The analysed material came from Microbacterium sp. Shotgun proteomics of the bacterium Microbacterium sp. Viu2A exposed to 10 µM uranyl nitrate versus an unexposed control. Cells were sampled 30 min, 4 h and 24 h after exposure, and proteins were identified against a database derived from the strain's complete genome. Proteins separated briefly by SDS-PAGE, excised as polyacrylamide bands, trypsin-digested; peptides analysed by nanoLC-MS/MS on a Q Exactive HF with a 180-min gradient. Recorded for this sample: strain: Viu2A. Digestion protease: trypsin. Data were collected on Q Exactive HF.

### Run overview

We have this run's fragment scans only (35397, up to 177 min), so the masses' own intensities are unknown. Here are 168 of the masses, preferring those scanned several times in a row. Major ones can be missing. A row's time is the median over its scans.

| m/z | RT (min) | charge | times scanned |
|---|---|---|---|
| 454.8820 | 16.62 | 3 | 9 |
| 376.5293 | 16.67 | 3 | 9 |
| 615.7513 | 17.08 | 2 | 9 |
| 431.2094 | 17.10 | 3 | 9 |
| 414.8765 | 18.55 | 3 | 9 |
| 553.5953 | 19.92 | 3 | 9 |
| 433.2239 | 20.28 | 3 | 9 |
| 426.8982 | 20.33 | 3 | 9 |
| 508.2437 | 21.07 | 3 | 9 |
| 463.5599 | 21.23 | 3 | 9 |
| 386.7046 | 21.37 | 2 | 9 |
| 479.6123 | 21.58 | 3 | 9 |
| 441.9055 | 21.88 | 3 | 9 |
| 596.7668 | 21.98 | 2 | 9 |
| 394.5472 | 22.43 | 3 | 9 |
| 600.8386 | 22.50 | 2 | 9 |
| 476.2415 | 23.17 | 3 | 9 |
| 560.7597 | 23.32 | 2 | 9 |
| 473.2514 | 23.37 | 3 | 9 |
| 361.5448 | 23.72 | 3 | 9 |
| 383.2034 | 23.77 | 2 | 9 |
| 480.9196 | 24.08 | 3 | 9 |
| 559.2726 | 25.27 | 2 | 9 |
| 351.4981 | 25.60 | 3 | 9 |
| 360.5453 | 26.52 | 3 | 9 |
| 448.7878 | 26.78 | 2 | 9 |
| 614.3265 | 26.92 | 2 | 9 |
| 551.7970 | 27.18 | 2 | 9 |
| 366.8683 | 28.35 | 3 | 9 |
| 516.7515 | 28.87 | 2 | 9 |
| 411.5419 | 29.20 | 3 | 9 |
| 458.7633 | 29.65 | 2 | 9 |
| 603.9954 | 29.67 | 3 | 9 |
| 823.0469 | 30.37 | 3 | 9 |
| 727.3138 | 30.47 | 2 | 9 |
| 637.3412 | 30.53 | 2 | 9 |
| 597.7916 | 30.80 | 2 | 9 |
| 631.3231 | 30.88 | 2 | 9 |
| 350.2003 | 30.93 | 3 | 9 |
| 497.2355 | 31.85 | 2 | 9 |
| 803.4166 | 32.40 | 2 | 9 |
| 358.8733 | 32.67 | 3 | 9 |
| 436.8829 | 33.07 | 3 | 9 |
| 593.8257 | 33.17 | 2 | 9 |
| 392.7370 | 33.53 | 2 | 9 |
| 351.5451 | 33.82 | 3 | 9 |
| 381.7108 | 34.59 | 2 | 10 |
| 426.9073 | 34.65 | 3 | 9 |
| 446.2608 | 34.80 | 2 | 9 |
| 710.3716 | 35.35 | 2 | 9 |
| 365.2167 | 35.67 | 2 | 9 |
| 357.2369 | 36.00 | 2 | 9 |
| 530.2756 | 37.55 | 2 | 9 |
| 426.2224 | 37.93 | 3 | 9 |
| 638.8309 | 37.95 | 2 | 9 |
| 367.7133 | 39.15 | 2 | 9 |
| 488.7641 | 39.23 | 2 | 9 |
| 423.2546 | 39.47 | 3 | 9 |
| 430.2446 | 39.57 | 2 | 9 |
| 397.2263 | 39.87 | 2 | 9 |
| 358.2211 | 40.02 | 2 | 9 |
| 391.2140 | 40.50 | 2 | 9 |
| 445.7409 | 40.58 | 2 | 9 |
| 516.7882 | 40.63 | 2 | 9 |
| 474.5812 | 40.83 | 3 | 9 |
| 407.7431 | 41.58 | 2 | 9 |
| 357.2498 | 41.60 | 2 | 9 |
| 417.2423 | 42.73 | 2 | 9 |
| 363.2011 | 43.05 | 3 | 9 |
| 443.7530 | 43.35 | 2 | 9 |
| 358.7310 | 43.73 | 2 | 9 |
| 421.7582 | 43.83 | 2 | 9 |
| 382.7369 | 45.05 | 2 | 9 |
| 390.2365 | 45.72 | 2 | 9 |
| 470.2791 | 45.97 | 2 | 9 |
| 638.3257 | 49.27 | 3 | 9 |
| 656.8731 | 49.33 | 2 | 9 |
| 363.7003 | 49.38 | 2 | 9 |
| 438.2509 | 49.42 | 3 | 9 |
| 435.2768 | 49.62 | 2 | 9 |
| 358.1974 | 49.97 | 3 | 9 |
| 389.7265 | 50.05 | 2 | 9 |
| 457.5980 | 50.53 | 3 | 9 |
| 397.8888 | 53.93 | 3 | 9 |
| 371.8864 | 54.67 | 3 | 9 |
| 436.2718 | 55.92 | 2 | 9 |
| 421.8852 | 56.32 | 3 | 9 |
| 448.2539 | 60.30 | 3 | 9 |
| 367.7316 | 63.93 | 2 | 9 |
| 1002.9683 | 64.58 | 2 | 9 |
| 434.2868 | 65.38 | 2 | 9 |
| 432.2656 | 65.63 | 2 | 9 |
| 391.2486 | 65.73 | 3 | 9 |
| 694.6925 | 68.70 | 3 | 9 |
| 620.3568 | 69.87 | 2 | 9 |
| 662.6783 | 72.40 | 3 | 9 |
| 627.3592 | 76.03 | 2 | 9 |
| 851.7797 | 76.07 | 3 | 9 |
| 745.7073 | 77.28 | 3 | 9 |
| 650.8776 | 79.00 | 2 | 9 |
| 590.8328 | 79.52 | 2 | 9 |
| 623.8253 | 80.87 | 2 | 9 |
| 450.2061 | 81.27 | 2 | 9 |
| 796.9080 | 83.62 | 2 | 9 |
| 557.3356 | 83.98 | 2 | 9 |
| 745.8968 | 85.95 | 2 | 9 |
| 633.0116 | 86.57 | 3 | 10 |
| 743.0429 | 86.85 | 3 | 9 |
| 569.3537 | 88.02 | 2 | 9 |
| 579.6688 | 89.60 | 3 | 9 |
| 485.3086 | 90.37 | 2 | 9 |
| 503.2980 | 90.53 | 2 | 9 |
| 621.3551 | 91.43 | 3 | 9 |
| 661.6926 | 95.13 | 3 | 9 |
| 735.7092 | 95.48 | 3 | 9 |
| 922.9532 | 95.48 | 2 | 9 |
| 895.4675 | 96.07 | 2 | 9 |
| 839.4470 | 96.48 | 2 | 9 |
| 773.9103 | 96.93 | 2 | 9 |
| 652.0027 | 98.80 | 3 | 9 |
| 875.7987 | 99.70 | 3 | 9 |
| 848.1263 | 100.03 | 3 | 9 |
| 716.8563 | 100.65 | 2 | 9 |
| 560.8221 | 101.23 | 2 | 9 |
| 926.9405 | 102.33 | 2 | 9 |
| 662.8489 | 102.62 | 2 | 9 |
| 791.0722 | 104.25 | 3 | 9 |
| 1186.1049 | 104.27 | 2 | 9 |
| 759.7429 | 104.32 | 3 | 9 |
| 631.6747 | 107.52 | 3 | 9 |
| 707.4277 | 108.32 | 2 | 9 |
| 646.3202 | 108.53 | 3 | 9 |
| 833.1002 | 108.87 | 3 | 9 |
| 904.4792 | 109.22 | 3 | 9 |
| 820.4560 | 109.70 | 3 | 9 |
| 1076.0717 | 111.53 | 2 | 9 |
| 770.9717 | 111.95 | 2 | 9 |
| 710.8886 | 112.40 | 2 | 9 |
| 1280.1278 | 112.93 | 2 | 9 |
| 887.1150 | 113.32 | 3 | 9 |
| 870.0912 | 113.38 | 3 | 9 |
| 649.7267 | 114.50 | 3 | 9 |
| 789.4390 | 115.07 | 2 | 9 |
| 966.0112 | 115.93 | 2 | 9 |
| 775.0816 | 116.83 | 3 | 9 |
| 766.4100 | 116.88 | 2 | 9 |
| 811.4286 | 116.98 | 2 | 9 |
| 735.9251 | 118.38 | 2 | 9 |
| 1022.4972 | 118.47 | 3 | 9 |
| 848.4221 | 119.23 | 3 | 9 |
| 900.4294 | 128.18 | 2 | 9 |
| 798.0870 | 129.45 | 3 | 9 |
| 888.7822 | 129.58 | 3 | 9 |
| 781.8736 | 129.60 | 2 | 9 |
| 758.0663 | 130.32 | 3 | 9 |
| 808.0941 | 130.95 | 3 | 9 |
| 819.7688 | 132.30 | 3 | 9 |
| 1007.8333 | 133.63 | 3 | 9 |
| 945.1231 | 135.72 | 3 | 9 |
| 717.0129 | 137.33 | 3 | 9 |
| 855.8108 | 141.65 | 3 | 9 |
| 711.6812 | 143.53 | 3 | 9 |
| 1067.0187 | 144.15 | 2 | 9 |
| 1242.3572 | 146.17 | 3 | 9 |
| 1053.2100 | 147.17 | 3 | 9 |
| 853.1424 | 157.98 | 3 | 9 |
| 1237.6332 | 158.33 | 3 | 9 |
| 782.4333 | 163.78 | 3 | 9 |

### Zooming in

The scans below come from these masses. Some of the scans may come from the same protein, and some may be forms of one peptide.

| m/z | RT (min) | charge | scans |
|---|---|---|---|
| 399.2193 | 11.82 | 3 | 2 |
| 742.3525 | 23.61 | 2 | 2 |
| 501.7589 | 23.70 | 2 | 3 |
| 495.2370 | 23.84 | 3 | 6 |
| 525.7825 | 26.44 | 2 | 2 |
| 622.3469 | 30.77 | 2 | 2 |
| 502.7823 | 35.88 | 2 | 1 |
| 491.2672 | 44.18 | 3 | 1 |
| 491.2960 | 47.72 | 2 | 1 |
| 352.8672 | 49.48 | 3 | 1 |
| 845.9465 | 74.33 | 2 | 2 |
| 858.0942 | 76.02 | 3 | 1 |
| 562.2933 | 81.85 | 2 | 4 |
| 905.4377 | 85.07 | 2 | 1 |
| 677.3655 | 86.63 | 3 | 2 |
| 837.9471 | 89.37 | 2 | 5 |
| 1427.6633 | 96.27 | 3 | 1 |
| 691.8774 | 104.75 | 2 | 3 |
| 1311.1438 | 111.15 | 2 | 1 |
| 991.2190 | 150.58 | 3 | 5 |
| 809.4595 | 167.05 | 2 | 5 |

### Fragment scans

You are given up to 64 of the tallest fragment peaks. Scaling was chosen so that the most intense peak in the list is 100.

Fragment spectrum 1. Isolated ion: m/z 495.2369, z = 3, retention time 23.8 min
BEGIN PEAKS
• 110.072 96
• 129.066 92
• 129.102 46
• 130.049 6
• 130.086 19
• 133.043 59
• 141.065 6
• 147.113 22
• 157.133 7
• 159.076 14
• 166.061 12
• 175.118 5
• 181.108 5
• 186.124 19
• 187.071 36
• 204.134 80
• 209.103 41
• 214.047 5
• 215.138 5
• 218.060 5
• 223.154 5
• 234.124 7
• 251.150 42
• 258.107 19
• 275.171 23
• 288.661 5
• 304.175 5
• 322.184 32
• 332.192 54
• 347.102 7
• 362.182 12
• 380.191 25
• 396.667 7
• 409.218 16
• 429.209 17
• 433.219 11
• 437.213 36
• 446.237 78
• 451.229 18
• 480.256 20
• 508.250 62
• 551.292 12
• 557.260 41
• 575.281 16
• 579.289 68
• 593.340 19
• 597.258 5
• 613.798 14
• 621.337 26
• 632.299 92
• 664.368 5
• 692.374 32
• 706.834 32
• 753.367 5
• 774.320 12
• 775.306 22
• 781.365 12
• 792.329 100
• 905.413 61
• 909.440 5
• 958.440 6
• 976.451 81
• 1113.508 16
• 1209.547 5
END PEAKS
Annotated peaks:
ion	m/z
imm. H	110.072
b2	129.066
y1-H2O	129.102
y1-NH3	130.086
imm. C(cam)	133.043
y1	147.113
internal GE-CO	159.076
internal HA-CO	181.108
y2-H2O	186.124
internal GE	187.071
y2	204.134
internal HA	209.103
internal C(+57.02)G	218.060
internal IH-CO	223.154
internal IH	251.150
b3	258.107
y3	275.171
internal IHA	322.184
y4	332.192
internal C(+57.02)GE	347.102
internal EIH-H2O	362.182
internal EIH	380.191
y8++	396.667
y5-NH3	429.209
internal GEIH	437.213
y5	446.237
internal EIHA	451.229
a5	480.256
b5	508.250
a6	551.292
y11++	557.260
y6	575.281
b6	579.289
y12++	613.798
y7	632.299
b7	692.374
y14++	706.834
y8-H2O	774.320
y8-NH3	775.306
y8	792.329
y9	905.413
y10-H2O	958.440
y10	976.451
y11	1113.508
Candidate peptides:
1. AGEIHAIC(+57.02)GENGAGK	99%
Source protein: Sugar ABC transporter ATP-binding protein (gguA, A0ACD4BAS7, Microbacterium maritypicum)

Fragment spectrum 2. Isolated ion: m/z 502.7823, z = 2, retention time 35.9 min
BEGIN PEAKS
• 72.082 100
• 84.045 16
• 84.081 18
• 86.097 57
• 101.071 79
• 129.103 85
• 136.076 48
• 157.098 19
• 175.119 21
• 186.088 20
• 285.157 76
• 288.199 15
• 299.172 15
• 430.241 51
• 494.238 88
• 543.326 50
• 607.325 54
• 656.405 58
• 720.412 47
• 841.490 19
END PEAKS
Annotated peaks:
ion	m/z
imm. V	72.082
imm. Q-NH3	84.045
imm. L/I	86.097
imm. Q	101.071
a2	129.103
b2	157.098
y1	175.119
internal GQ	186.088
b3	285.157
internal GQL	299.172
y4-CH4SO	430.241
y4	494.238
y5-CH4SO	543.326
y5	607.325
y6	720.412
y8-CH4SO	841.490
Candidate peptides:
1. VGQLITAM(+15.99)R	98%
Source protein: adenosine deaminase (add1, A0A4Y4B7Y2, Microbacterium maritypicum)

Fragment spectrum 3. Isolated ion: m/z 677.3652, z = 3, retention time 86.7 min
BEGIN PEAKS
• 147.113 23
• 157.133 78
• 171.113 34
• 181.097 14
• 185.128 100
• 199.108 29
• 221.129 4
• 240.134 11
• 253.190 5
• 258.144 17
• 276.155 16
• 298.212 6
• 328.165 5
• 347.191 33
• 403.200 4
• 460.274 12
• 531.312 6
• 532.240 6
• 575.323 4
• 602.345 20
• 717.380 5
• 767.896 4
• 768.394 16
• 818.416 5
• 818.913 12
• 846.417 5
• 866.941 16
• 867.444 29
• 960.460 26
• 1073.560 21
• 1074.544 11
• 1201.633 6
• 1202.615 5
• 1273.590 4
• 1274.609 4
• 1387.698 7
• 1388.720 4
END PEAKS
Annotated peaks:
ion	m/z
y1	147.113
a2	157.133
internal PT-CO	171.113
internal PT-H2O	181.097
b2	185.128
internal PT	199.108
y2-H2O	258.144
y2	276.155
b3	298.212
y3	347.191
internal PTFG	403.200
y4	460.274
y5	531.312
internal PTFGE	532.240
y6	602.345
y7	717.380
y14++	767.896
y15++	818.416
y8	846.417
y16++	866.941
y16++ isotope	867.444
y9	960.460
y10	1073.560
y11	1201.633
y13	1387.698
Candidate peptides:
1. ALIPTFGEKLNEDAALAEK	99%
Source protein: Probable malate:quinone oxidoreductase (mqo, A0A4Y4B1B1, Microbacterium maritypicum)

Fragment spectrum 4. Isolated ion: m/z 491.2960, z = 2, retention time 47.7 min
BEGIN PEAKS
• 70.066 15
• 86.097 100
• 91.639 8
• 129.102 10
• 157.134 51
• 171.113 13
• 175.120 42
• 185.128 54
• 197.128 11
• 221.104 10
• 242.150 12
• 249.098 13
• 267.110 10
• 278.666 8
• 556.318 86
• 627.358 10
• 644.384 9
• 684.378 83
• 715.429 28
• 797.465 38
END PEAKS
Annotated peaks:
ion	m/z
imm. P	70.066
imm. L/I	86.097
a2	157.134
internal LG	171.113
y1	175.120
b2	185.128
internal PV	197.128
internal ALG	242.150
y5++	278.666
y5	556.318
y6	627.358
y7	684.378
y8	797.465
Candidate peptides:
1. LALGAPVNAR	99%
Source protein: Amine oxidase domain-containing protein (MLI01_24880, A0A4Y4BCG7, Microbacterium maritypicum)

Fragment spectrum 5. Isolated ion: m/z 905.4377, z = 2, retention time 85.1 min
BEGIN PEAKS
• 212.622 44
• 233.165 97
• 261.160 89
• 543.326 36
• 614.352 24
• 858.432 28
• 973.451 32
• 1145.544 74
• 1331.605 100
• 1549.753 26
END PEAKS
Annotated peaks:
ion	m/z
a2	233.165
b2	261.160
y5	543.326
y8	858.432
y9	973.451
y11	1145.544
y13	1331.605
Candidate peptides:
1. LFFAGEATDEDAPGTLR	90%
Source protein: Amine oxidase domain-containing protein (MLI01_24880, A0A4Y4BCG7, Microbacterium maritypicum)

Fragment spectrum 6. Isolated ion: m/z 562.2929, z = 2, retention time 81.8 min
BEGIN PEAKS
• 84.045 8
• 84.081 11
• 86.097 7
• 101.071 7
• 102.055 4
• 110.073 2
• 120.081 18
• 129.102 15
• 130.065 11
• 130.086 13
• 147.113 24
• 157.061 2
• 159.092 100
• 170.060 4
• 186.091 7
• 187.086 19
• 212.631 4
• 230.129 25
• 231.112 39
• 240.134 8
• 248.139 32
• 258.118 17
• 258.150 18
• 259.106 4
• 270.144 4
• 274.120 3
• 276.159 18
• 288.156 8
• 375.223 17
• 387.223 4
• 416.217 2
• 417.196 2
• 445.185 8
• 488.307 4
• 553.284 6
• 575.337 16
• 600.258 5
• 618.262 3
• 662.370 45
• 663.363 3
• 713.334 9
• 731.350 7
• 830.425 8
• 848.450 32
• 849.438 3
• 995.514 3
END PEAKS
Annotated peaks:
ion	m/z
imm. E-H2O	84.045
imm. K-NH3	84.081
imm. L/I	86.097
a1	101.071
imm. E	102.055
imm. F	120.081
y1-H2O	129.102
y1-NH3	130.086
y1	147.113
imm. W	159.092
a2	248.139
b2-NH3	259.106
internal SSL-H2O	270.144
internal WS	274.120
internal SSL	288.156
y3	375.223
internal SSLV	387.223
y7-NH3++	416.217
b3-NH3	445.185
y4	488.307
precursor-H2O++	553.284
y5	575.337
b5-H2O	618.262
y6	662.370
b6-H2O	731.350
b7-H2O	830.425
y7	848.450
y8	995.514
Candidate peptides:
1. QFWSSLVEK	99%
Source protein: Probable malate:quinone oxidoreductase (mqo, A0A4Y4B1B1, Microbacterium maritypicum)

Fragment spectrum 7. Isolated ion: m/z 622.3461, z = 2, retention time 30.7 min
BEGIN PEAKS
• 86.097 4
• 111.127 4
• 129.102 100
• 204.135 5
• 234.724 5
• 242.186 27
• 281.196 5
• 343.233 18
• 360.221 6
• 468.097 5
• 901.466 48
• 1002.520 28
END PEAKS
Annotated peaks:
ion	m/z
imm. L/I	86.097
y1-H2O	129.102
y2	204.135
b2	242.186
b3	343.233
y4	360.221
y9	901.466
y10	1002.520
Candidate peptides:
1. IKTPSVEEGVGK	90%
Source protein: Sugar ABC transporter ATP-binding protein (gguA, A0ACD4BAS7, Microbacterium maritypicum)

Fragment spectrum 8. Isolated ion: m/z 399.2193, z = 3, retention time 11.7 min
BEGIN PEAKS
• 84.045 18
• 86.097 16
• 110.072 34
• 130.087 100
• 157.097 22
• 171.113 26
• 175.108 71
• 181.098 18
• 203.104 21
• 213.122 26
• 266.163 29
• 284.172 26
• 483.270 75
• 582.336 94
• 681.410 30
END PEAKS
Annotated peaks:
ion	m/z
imm. Q-NH3	84.045
imm. H	110.072
y1-NH3	130.087
internal VA	171.113
a2	175.108
b2	203.104
y2-H2O	266.163
y2	284.172
y4	483.270
y5	582.336
y6	681.410
Candidate peptides:
1. TTNPTVVAQHK	99%
Source protein: Probable malate:quinone oxidoreductase (mqo, A0A4Y4B1B1, Microbacterium maritypicum)

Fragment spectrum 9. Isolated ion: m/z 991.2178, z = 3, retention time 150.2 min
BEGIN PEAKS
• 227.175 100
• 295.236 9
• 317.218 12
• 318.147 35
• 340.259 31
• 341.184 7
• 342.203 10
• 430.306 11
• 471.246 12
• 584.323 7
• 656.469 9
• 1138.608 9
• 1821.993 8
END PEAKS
Annotated peaks:
ion	m/z
b2	227.175
y3	317.218
b3	340.259
internal PTAA	341.184
internal ILD	342.203
y4	430.306
internal ILDE	471.246
y6	656.469
Candidate peptides:
1. LLILDEPTAALNENDSQHLLDLILGLK	60%
Source protein: Sugar ABC transporter ATP-binding protein (gguA, A0ACD4BAS7, Microbacterium maritypicum), if the peptide is right

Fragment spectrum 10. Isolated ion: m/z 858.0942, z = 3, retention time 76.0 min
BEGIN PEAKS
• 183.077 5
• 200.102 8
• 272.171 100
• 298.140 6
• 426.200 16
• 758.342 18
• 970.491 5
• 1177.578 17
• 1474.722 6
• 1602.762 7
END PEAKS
Annotated peaks:
ion	m/z
b2-NH3	183.077
b2	200.102
y2	272.171
internal PAE	298.140
internal PAEQ	426.200
y7	758.342
y9	970.491
b11	1177.578
b14	1474.722
b15	1602.762
Candidate peptides:
1. AQSEAIEHPLTPAEQIVADANDPR	90%
Source protein: Polysaccharide deacetylase family protein (NMQ05_06265, A0ACD4B9Z7, Microbacterium maritypicum)

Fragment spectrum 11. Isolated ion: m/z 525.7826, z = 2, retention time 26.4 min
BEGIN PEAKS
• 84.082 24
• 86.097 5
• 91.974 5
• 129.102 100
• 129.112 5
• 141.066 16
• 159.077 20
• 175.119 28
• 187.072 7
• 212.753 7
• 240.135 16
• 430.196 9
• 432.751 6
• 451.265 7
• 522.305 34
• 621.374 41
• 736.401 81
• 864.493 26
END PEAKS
Annotated peaks:
ion	m/z
imm. K-NH3	84.082
imm. L/I	86.097
a2	159.077
y1	175.119
b2	187.072
b4	430.196
y7++	432.751
y3	451.265
y4	522.305
y5	621.374
y6	736.401
y7	864.493
Candidate peptides:
1. GEKDVAYLR	99%
Source protein: Probable malate:quinone oxidoreductase (mqo, A0A4Y4B1B1, Microbacterium maritypicum)

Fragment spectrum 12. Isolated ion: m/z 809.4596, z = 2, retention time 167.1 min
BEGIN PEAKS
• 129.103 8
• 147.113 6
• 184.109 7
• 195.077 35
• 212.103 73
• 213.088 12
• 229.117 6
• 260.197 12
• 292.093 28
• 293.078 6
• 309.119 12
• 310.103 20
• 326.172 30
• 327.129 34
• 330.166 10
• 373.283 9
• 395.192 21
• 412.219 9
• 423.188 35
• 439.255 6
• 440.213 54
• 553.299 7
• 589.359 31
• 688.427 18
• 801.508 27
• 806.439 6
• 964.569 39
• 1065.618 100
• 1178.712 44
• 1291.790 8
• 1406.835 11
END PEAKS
Annotated peaks:
ion	m/z
y1-H2O	129.103
y1	147.113
a2	184.109
b2-NH3	195.077
b2	212.103
internal PD	213.088
internal DL	229.117
y2	260.197
b3-H2O	309.119
b3-NH3	310.103
internal PDL	326.172
b3	327.129
internal SEL	330.166
y3	373.283
a4	412.219
b4-NH3	423.188
internal PDLI	439.255
b4	440.213
b5	553.299
y5	589.359
y6	688.427
y7	801.508
y8	964.569
y9	1065.618
y10	1178.712
y11	1291.790
y12	1406.835
Candidate peptides:
1. NPDLITYLVSELLK	99%
Source protein: Probable malate:quinone oxidoreductase (mqo, A0A4Y4B1B1, Microbacterium maritypicum)

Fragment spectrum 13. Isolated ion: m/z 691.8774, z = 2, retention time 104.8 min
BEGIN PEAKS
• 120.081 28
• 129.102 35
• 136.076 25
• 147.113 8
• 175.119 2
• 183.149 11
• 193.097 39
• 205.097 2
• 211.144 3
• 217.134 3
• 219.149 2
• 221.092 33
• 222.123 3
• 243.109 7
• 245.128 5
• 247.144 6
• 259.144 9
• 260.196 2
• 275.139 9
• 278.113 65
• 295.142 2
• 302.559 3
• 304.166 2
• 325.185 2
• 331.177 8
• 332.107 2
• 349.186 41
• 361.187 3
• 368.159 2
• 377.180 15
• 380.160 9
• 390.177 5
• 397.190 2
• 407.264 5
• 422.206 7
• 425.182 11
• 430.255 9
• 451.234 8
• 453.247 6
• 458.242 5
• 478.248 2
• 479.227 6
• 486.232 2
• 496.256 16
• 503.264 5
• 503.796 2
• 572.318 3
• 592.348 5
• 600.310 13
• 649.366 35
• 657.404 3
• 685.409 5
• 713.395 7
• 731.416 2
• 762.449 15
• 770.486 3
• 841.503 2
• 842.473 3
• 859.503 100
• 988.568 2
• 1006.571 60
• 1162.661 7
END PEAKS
Annotated peaks:
ion	m/z
imm. F	120.081
y1-H2O	129.102
imm. Y	136.076
y1	147.113
internal PI-CO	183.149
a2	193.097
internal PI	211.144
internal FP-CO	217.134
internal VF-CO	219.149
b2	221.092
internal GGQ	243.109
internal FP	245.128
internal VF	247.144
y2	260.196
b3	278.113
internal GVF	304.166
y6++	325.185
a4	349.186
b4	377.180
internal GGQF	390.177
y3	407.264
y8++	430.255
internal PIGGQ	453.247
y5	592.348
internal PIGGQF	600.310
y6	649.366
y7	762.449
y8-NH3	842.473
y8	859.503
y9	1006.571
y11	1162.661
Candidate peptides:
1. GYGVFPIGGQFLK	99%
Source protein: Probable malate:quinone oxidoreductase (mqo, A0A4Y4B1B1, Microbacterium maritypicum)

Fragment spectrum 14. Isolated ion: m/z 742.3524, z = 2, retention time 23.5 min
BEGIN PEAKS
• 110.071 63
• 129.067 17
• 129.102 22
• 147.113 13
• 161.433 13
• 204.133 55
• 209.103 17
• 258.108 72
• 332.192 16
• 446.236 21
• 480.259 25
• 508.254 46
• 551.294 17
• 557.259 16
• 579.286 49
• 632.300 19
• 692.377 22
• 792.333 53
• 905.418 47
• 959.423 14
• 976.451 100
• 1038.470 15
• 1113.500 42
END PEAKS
Same neutral mass as scan 1, in a different charge state and at about the same time. The peaks in common include that scan's y4, y5, y7, y8, y9, y10, y11 and y11++.
Annotated peaks:
ion	m/z
imm. H	110.071
b2	129.067
y1-H2O	129.102
y1	147.113
y2	204.133
internal HA	209.103
b3	258.108
y4	332.192
y5	446.236
a5	480.259
b5	508.254
a6	551.294
y11++	557.259
b6	579.286
y7	632.300
b7	692.377
y8	792.333
y9	905.418
y10-NH3	959.423
y10	976.451
b10	1038.470
y11	1113.500
Candidate peptides:
1. AGEIHAIC(+57.02)GENGAGK	99%
Source protein: Sugar ABC transporter ATP-binding protein (gguA, A0ACD4BAS7, Microbacterium maritypicum)

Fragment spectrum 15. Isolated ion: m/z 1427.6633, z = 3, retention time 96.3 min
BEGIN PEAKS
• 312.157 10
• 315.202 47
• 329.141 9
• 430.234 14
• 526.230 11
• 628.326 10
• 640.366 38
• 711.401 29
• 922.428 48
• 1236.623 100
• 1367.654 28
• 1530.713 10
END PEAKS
Annotated peaks:
ion	m/z
b3-H2O	312.157
y3	315.202
y4	430.234
b6	628.326
y6	640.366
y7	711.401
y12	1236.623
y13	1367.654
y14	1530.713
Candidate peptides:
1. LSEVAQESSNPWNNAGTGHAALC(+57.02)ELNYMPQQGDAPLDPAK	60%
Source protein: Probable malate:quinone oxidoreductase (mqo, A0A4Y4B1B1, Microbacterium maritypicum), if the peptide is right

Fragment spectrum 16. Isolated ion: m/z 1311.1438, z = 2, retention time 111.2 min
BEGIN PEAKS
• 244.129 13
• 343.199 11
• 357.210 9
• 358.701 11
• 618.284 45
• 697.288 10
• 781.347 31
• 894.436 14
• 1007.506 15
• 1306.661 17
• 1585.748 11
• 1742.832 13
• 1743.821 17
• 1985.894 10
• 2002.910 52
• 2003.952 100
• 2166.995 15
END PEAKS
Annotated peaks:
ion	m/z
internal SGV	244.129
b4	357.210
y5	618.284
y6	781.347
y7	894.436
y8	1007.506
y11	1306.661
y15	1742.832
y15 isotope	1743.821
y17-NH3	1985.894
y17	2002.910
Candidate peptides:
1. VLSGVYPYGTYDGEILLYGEEQR	90%
Source protein: Sugar ABC transporter ATP-binding protein (gguA, A0ACD4BAS7, Microbacterium maritypicum)

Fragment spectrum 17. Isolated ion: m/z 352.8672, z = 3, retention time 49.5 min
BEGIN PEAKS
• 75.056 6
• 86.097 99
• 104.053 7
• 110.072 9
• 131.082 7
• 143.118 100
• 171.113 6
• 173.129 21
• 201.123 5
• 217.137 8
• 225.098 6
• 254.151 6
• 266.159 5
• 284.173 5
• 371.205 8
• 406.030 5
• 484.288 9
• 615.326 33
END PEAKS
Annotated peaks:
ion	m/z
imm. L/I	86.097
imm. M	104.053
imm. H	110.072
a2	143.118
b2	171.113
internal SI-CO	173.129
internal SI	201.123
internal SH	225.098
y2	284.173
y3	371.205
y4	484.288
y5	615.326
Candidate peptides:
1. GIASIMISHK	99%
Source protein: Sugar ABC transporter ATP-binding protein (gguA, A0ACD4BAS7, Microbacterium maritypicum)

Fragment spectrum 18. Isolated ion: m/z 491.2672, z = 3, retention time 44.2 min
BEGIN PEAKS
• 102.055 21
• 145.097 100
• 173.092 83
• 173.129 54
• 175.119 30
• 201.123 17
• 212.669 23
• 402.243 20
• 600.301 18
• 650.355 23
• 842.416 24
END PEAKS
Annotated peaks:
ion	m/z
imm. E	102.055
a2	145.097
b2	173.092
y1	175.119
y4	402.243
y12++	650.355
Candidate peptides:
1. TAEELRAEAVGVAR	60%
Source protein: Exo-alpha-(1->6)-L-arabinopyranosidase (MLI01_27100, A0A4Y4B7H8, Microbacterium maritypicum), if the peptide is right

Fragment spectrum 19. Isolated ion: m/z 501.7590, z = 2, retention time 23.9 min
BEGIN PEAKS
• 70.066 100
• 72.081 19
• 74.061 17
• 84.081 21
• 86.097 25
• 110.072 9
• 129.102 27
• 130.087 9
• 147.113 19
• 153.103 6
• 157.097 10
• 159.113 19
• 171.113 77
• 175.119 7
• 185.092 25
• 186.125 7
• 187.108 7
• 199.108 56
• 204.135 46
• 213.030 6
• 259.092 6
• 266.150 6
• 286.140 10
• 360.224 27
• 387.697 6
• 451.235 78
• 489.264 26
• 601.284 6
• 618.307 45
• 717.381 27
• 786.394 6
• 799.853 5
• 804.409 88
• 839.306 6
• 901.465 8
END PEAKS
Relative to scan 7, this peptide measures about 241.17 Da lighter. The peaks in common include scan 7's y2, y4 and y9.
Annotated peaks:
ion	m/z
imm. P	70.066
imm. V	72.081
a1	74.061
imm. K-NH3	84.081
y1-H2O	129.102
y1-NH3	130.087
y1	147.113
internal GV	157.097
a2	171.113
internal PS	185.092
y2-H2O	186.125
y2-NH3	187.108
b2	199.108
y2	204.135
internal EE	259.092
b3	286.140
y4	360.224
y9++	451.235
y5	489.264
y6-NH3	601.284
y6	618.307
y7	717.381
y8-H2O	786.394
y8	804.409
y9	901.465
Candidate peptides:
1. TPSVEEGVGK	99%
Source protein: Sugar ABC transporter ATP-binding protein (gguA, A0ACD4BAS7, Microbacterium maritypicum)

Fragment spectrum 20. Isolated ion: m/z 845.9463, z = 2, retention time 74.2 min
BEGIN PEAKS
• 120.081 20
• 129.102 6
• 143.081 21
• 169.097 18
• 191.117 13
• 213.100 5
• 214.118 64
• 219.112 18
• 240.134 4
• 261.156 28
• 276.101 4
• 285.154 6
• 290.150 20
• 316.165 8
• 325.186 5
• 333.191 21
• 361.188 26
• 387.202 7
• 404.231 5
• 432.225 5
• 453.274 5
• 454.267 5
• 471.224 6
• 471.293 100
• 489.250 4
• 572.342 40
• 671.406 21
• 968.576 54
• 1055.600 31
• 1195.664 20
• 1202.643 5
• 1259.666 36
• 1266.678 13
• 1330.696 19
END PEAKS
Annotated peaks:
ion	m/z
imm. F	120.081
y1-H2O	129.102
b2	143.081
internal AF-CO	191.117
b3	214.118
internal AF	219.112
y2	261.156
internal AGM(+15.99)	276.101
internal AAF	290.150
internal PLN	325.186
a4	333.191
b4	361.188
a5	404.231
b5	432.225
y4-NH3	454.267
y4	471.293
b6	489.250
y5	572.342
y6	671.406
y9	968.576
y10	1055.600
y12-CH4SO	1195.664
y11	1202.643
y12	1259.666
y13	1330.696
Candidate peptides:
1. AAAFAGM(+15.99)SPSIVTPLNK	99%
Source protein: Fumarate hydratase class II (fumC, A0AAD3X3T4, Microbacterium maritypicum)

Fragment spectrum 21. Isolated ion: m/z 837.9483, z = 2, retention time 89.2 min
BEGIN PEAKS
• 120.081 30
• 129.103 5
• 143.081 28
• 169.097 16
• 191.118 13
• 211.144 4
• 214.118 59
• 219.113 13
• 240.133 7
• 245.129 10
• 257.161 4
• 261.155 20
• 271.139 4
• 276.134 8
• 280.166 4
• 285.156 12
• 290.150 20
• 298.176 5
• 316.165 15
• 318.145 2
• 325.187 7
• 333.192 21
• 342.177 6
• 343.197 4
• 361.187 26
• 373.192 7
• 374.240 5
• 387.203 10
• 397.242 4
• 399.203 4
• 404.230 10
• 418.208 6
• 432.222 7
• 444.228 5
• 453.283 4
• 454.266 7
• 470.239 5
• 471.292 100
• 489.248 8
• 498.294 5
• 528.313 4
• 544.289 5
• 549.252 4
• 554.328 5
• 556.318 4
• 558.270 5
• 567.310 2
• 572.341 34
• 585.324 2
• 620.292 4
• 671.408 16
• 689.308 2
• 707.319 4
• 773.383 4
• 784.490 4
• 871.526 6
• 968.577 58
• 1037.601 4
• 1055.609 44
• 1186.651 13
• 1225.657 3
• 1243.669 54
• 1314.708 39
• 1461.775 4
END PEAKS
Against scan 20, this peptide measures about 16.00 Da lighter. The peaks in common include scan 20's b5, b6, y2, y4, y5, y6, y9 and y10. Moved by the same mass: that scan's y11 to 1186.651, y12 to 1243.669, y13 to 1314.708.
Annotated peaks:
ion	m/z
imm. F	120.081
y1-H2O	129.103
b2	143.081
internal AF-CO	191.118
internal PL	211.144
b3	214.118
internal AF	219.113
y2	261.155
internal FAG	276.134
internal PSI-H2O	280.166
internal AAF	290.150
internal PSI	298.176
internal PLN	325.187
a4	333.192
b4	361.187
y3	374.240
internal PSIV	397.242
a5	404.230
b5	432.222
y4-H2O	453.283
y4-NH3	454.266
y4	471.292
b6	489.248
internal PSIVT	498.294
y10++	528.313
y5-H2O	554.328
y5	572.341
b7	620.292
y6	671.408
b8-H2O	689.308
b8	707.319
y7	784.490
y8	871.526
y9	968.577
y10-H2O	1037.601
y10	1055.609
y11	1186.651
y12-H2O	1225.657
y12	1243.669
y13	1314.708
y14	1461.775
Candidate peptides:
1. AAAFAGMSPSIVTPLNK	99%
Source protein: Fumarate hydratase class II (fumC, A0AAD3X3T4, Microbacterium maritypicum)

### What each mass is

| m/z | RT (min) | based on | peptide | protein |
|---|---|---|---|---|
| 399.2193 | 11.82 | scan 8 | TTNPTVVAQHK | mqo |
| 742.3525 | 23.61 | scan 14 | AGEIHAIC(+57.02)GENGAGK | gguA |
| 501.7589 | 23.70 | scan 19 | TPSVEEGVGK | gguA |
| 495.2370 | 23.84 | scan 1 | AGEIHAIC(+57.02)GENGAGK | gguA |
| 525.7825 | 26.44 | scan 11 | GEKDVAYLR | mqo |
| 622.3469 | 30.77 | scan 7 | IKTPSVEEGVGK | gguA |
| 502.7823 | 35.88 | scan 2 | VGQLITAM(+15.99)R | add1 |
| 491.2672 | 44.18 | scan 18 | TAEELRAEAVGVAR (uncertain) | Exo-alpha-(1->6)-L-arabinopyranosidase (A0A4Y4B7H8), if the peptide is right |
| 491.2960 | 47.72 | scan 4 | LALGAPVNAR | Amine oxidase domain-containing protein (A0A4Y4BCG7) |
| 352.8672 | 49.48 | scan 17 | GIASIMISHK | gguA |
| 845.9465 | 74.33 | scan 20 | AAAFAGM(+15.99)SPSIVTPLNK | fumC |
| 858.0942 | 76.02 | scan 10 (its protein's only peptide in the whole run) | AQSEAIEHPLTPAEQIVADANDPR | Polysaccharide deacetylase family protein (A0ACD4B9Z7) (rests on one peptide) |
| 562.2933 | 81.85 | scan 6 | QFWSSLVEK | mqo |
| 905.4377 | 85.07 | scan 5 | LFFAGEATDEDAPGTLR | Amine oxidase domain-containing protein (A0A4Y4BCG7) |
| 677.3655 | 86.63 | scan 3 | ALIPTFGEKLNEDAALAEK | mqo |
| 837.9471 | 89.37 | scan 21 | AAAFAGMSPSIVTPLNK | fumC |
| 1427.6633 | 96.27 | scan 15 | LSEVAQESSNPWNNAGTGHAALC(+57.02)ELNYMPQQGDAPLDPAK (uncertain) | mqo, if the peptide is right |
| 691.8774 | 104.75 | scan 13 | GYGVFPIGGQFLK | mqo |
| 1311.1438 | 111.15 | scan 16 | VLSGVYPYGTYDGEILLYGEEQR | gguA |
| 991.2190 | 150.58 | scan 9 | LLILDEPTAALNENDSQHLLDLILGLK (uncertain) | gguA, if the peptide is right |
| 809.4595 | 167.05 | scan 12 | NPDLITYLVSELLK | mqo |

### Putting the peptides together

- Scans 1, 7, 14, 16, 17 and 19: 5 peptides of Sugar ABC transporter ATP-binding protein (gguA, A0ACD4BAS7, Microbacterium maritypicum). These scans cover residues 30-44, 50-72, 193-202 and 397-408 of its 513 residues. Scan 9 may belong here too.
- Scans 3, 6, 8, 11, 12 and 13: 6 peptides of Probable malate:quinone oxidoreductase (mqo, A0A4Y4B1B1, Microbacterium maritypicum). These scans cover residues 90-98, 119-127, 258-281, 351-364 and 459-477 of its 490 residues. Scan 15 may belong here too.
- Scans 4 and 5: 2 peptides of Amine oxidase domain-containing protein (MLI01_24880, A0A4Y4BCG7, Microbacterium maritypicum). These scans cover residues 80-106 of its 450 residues.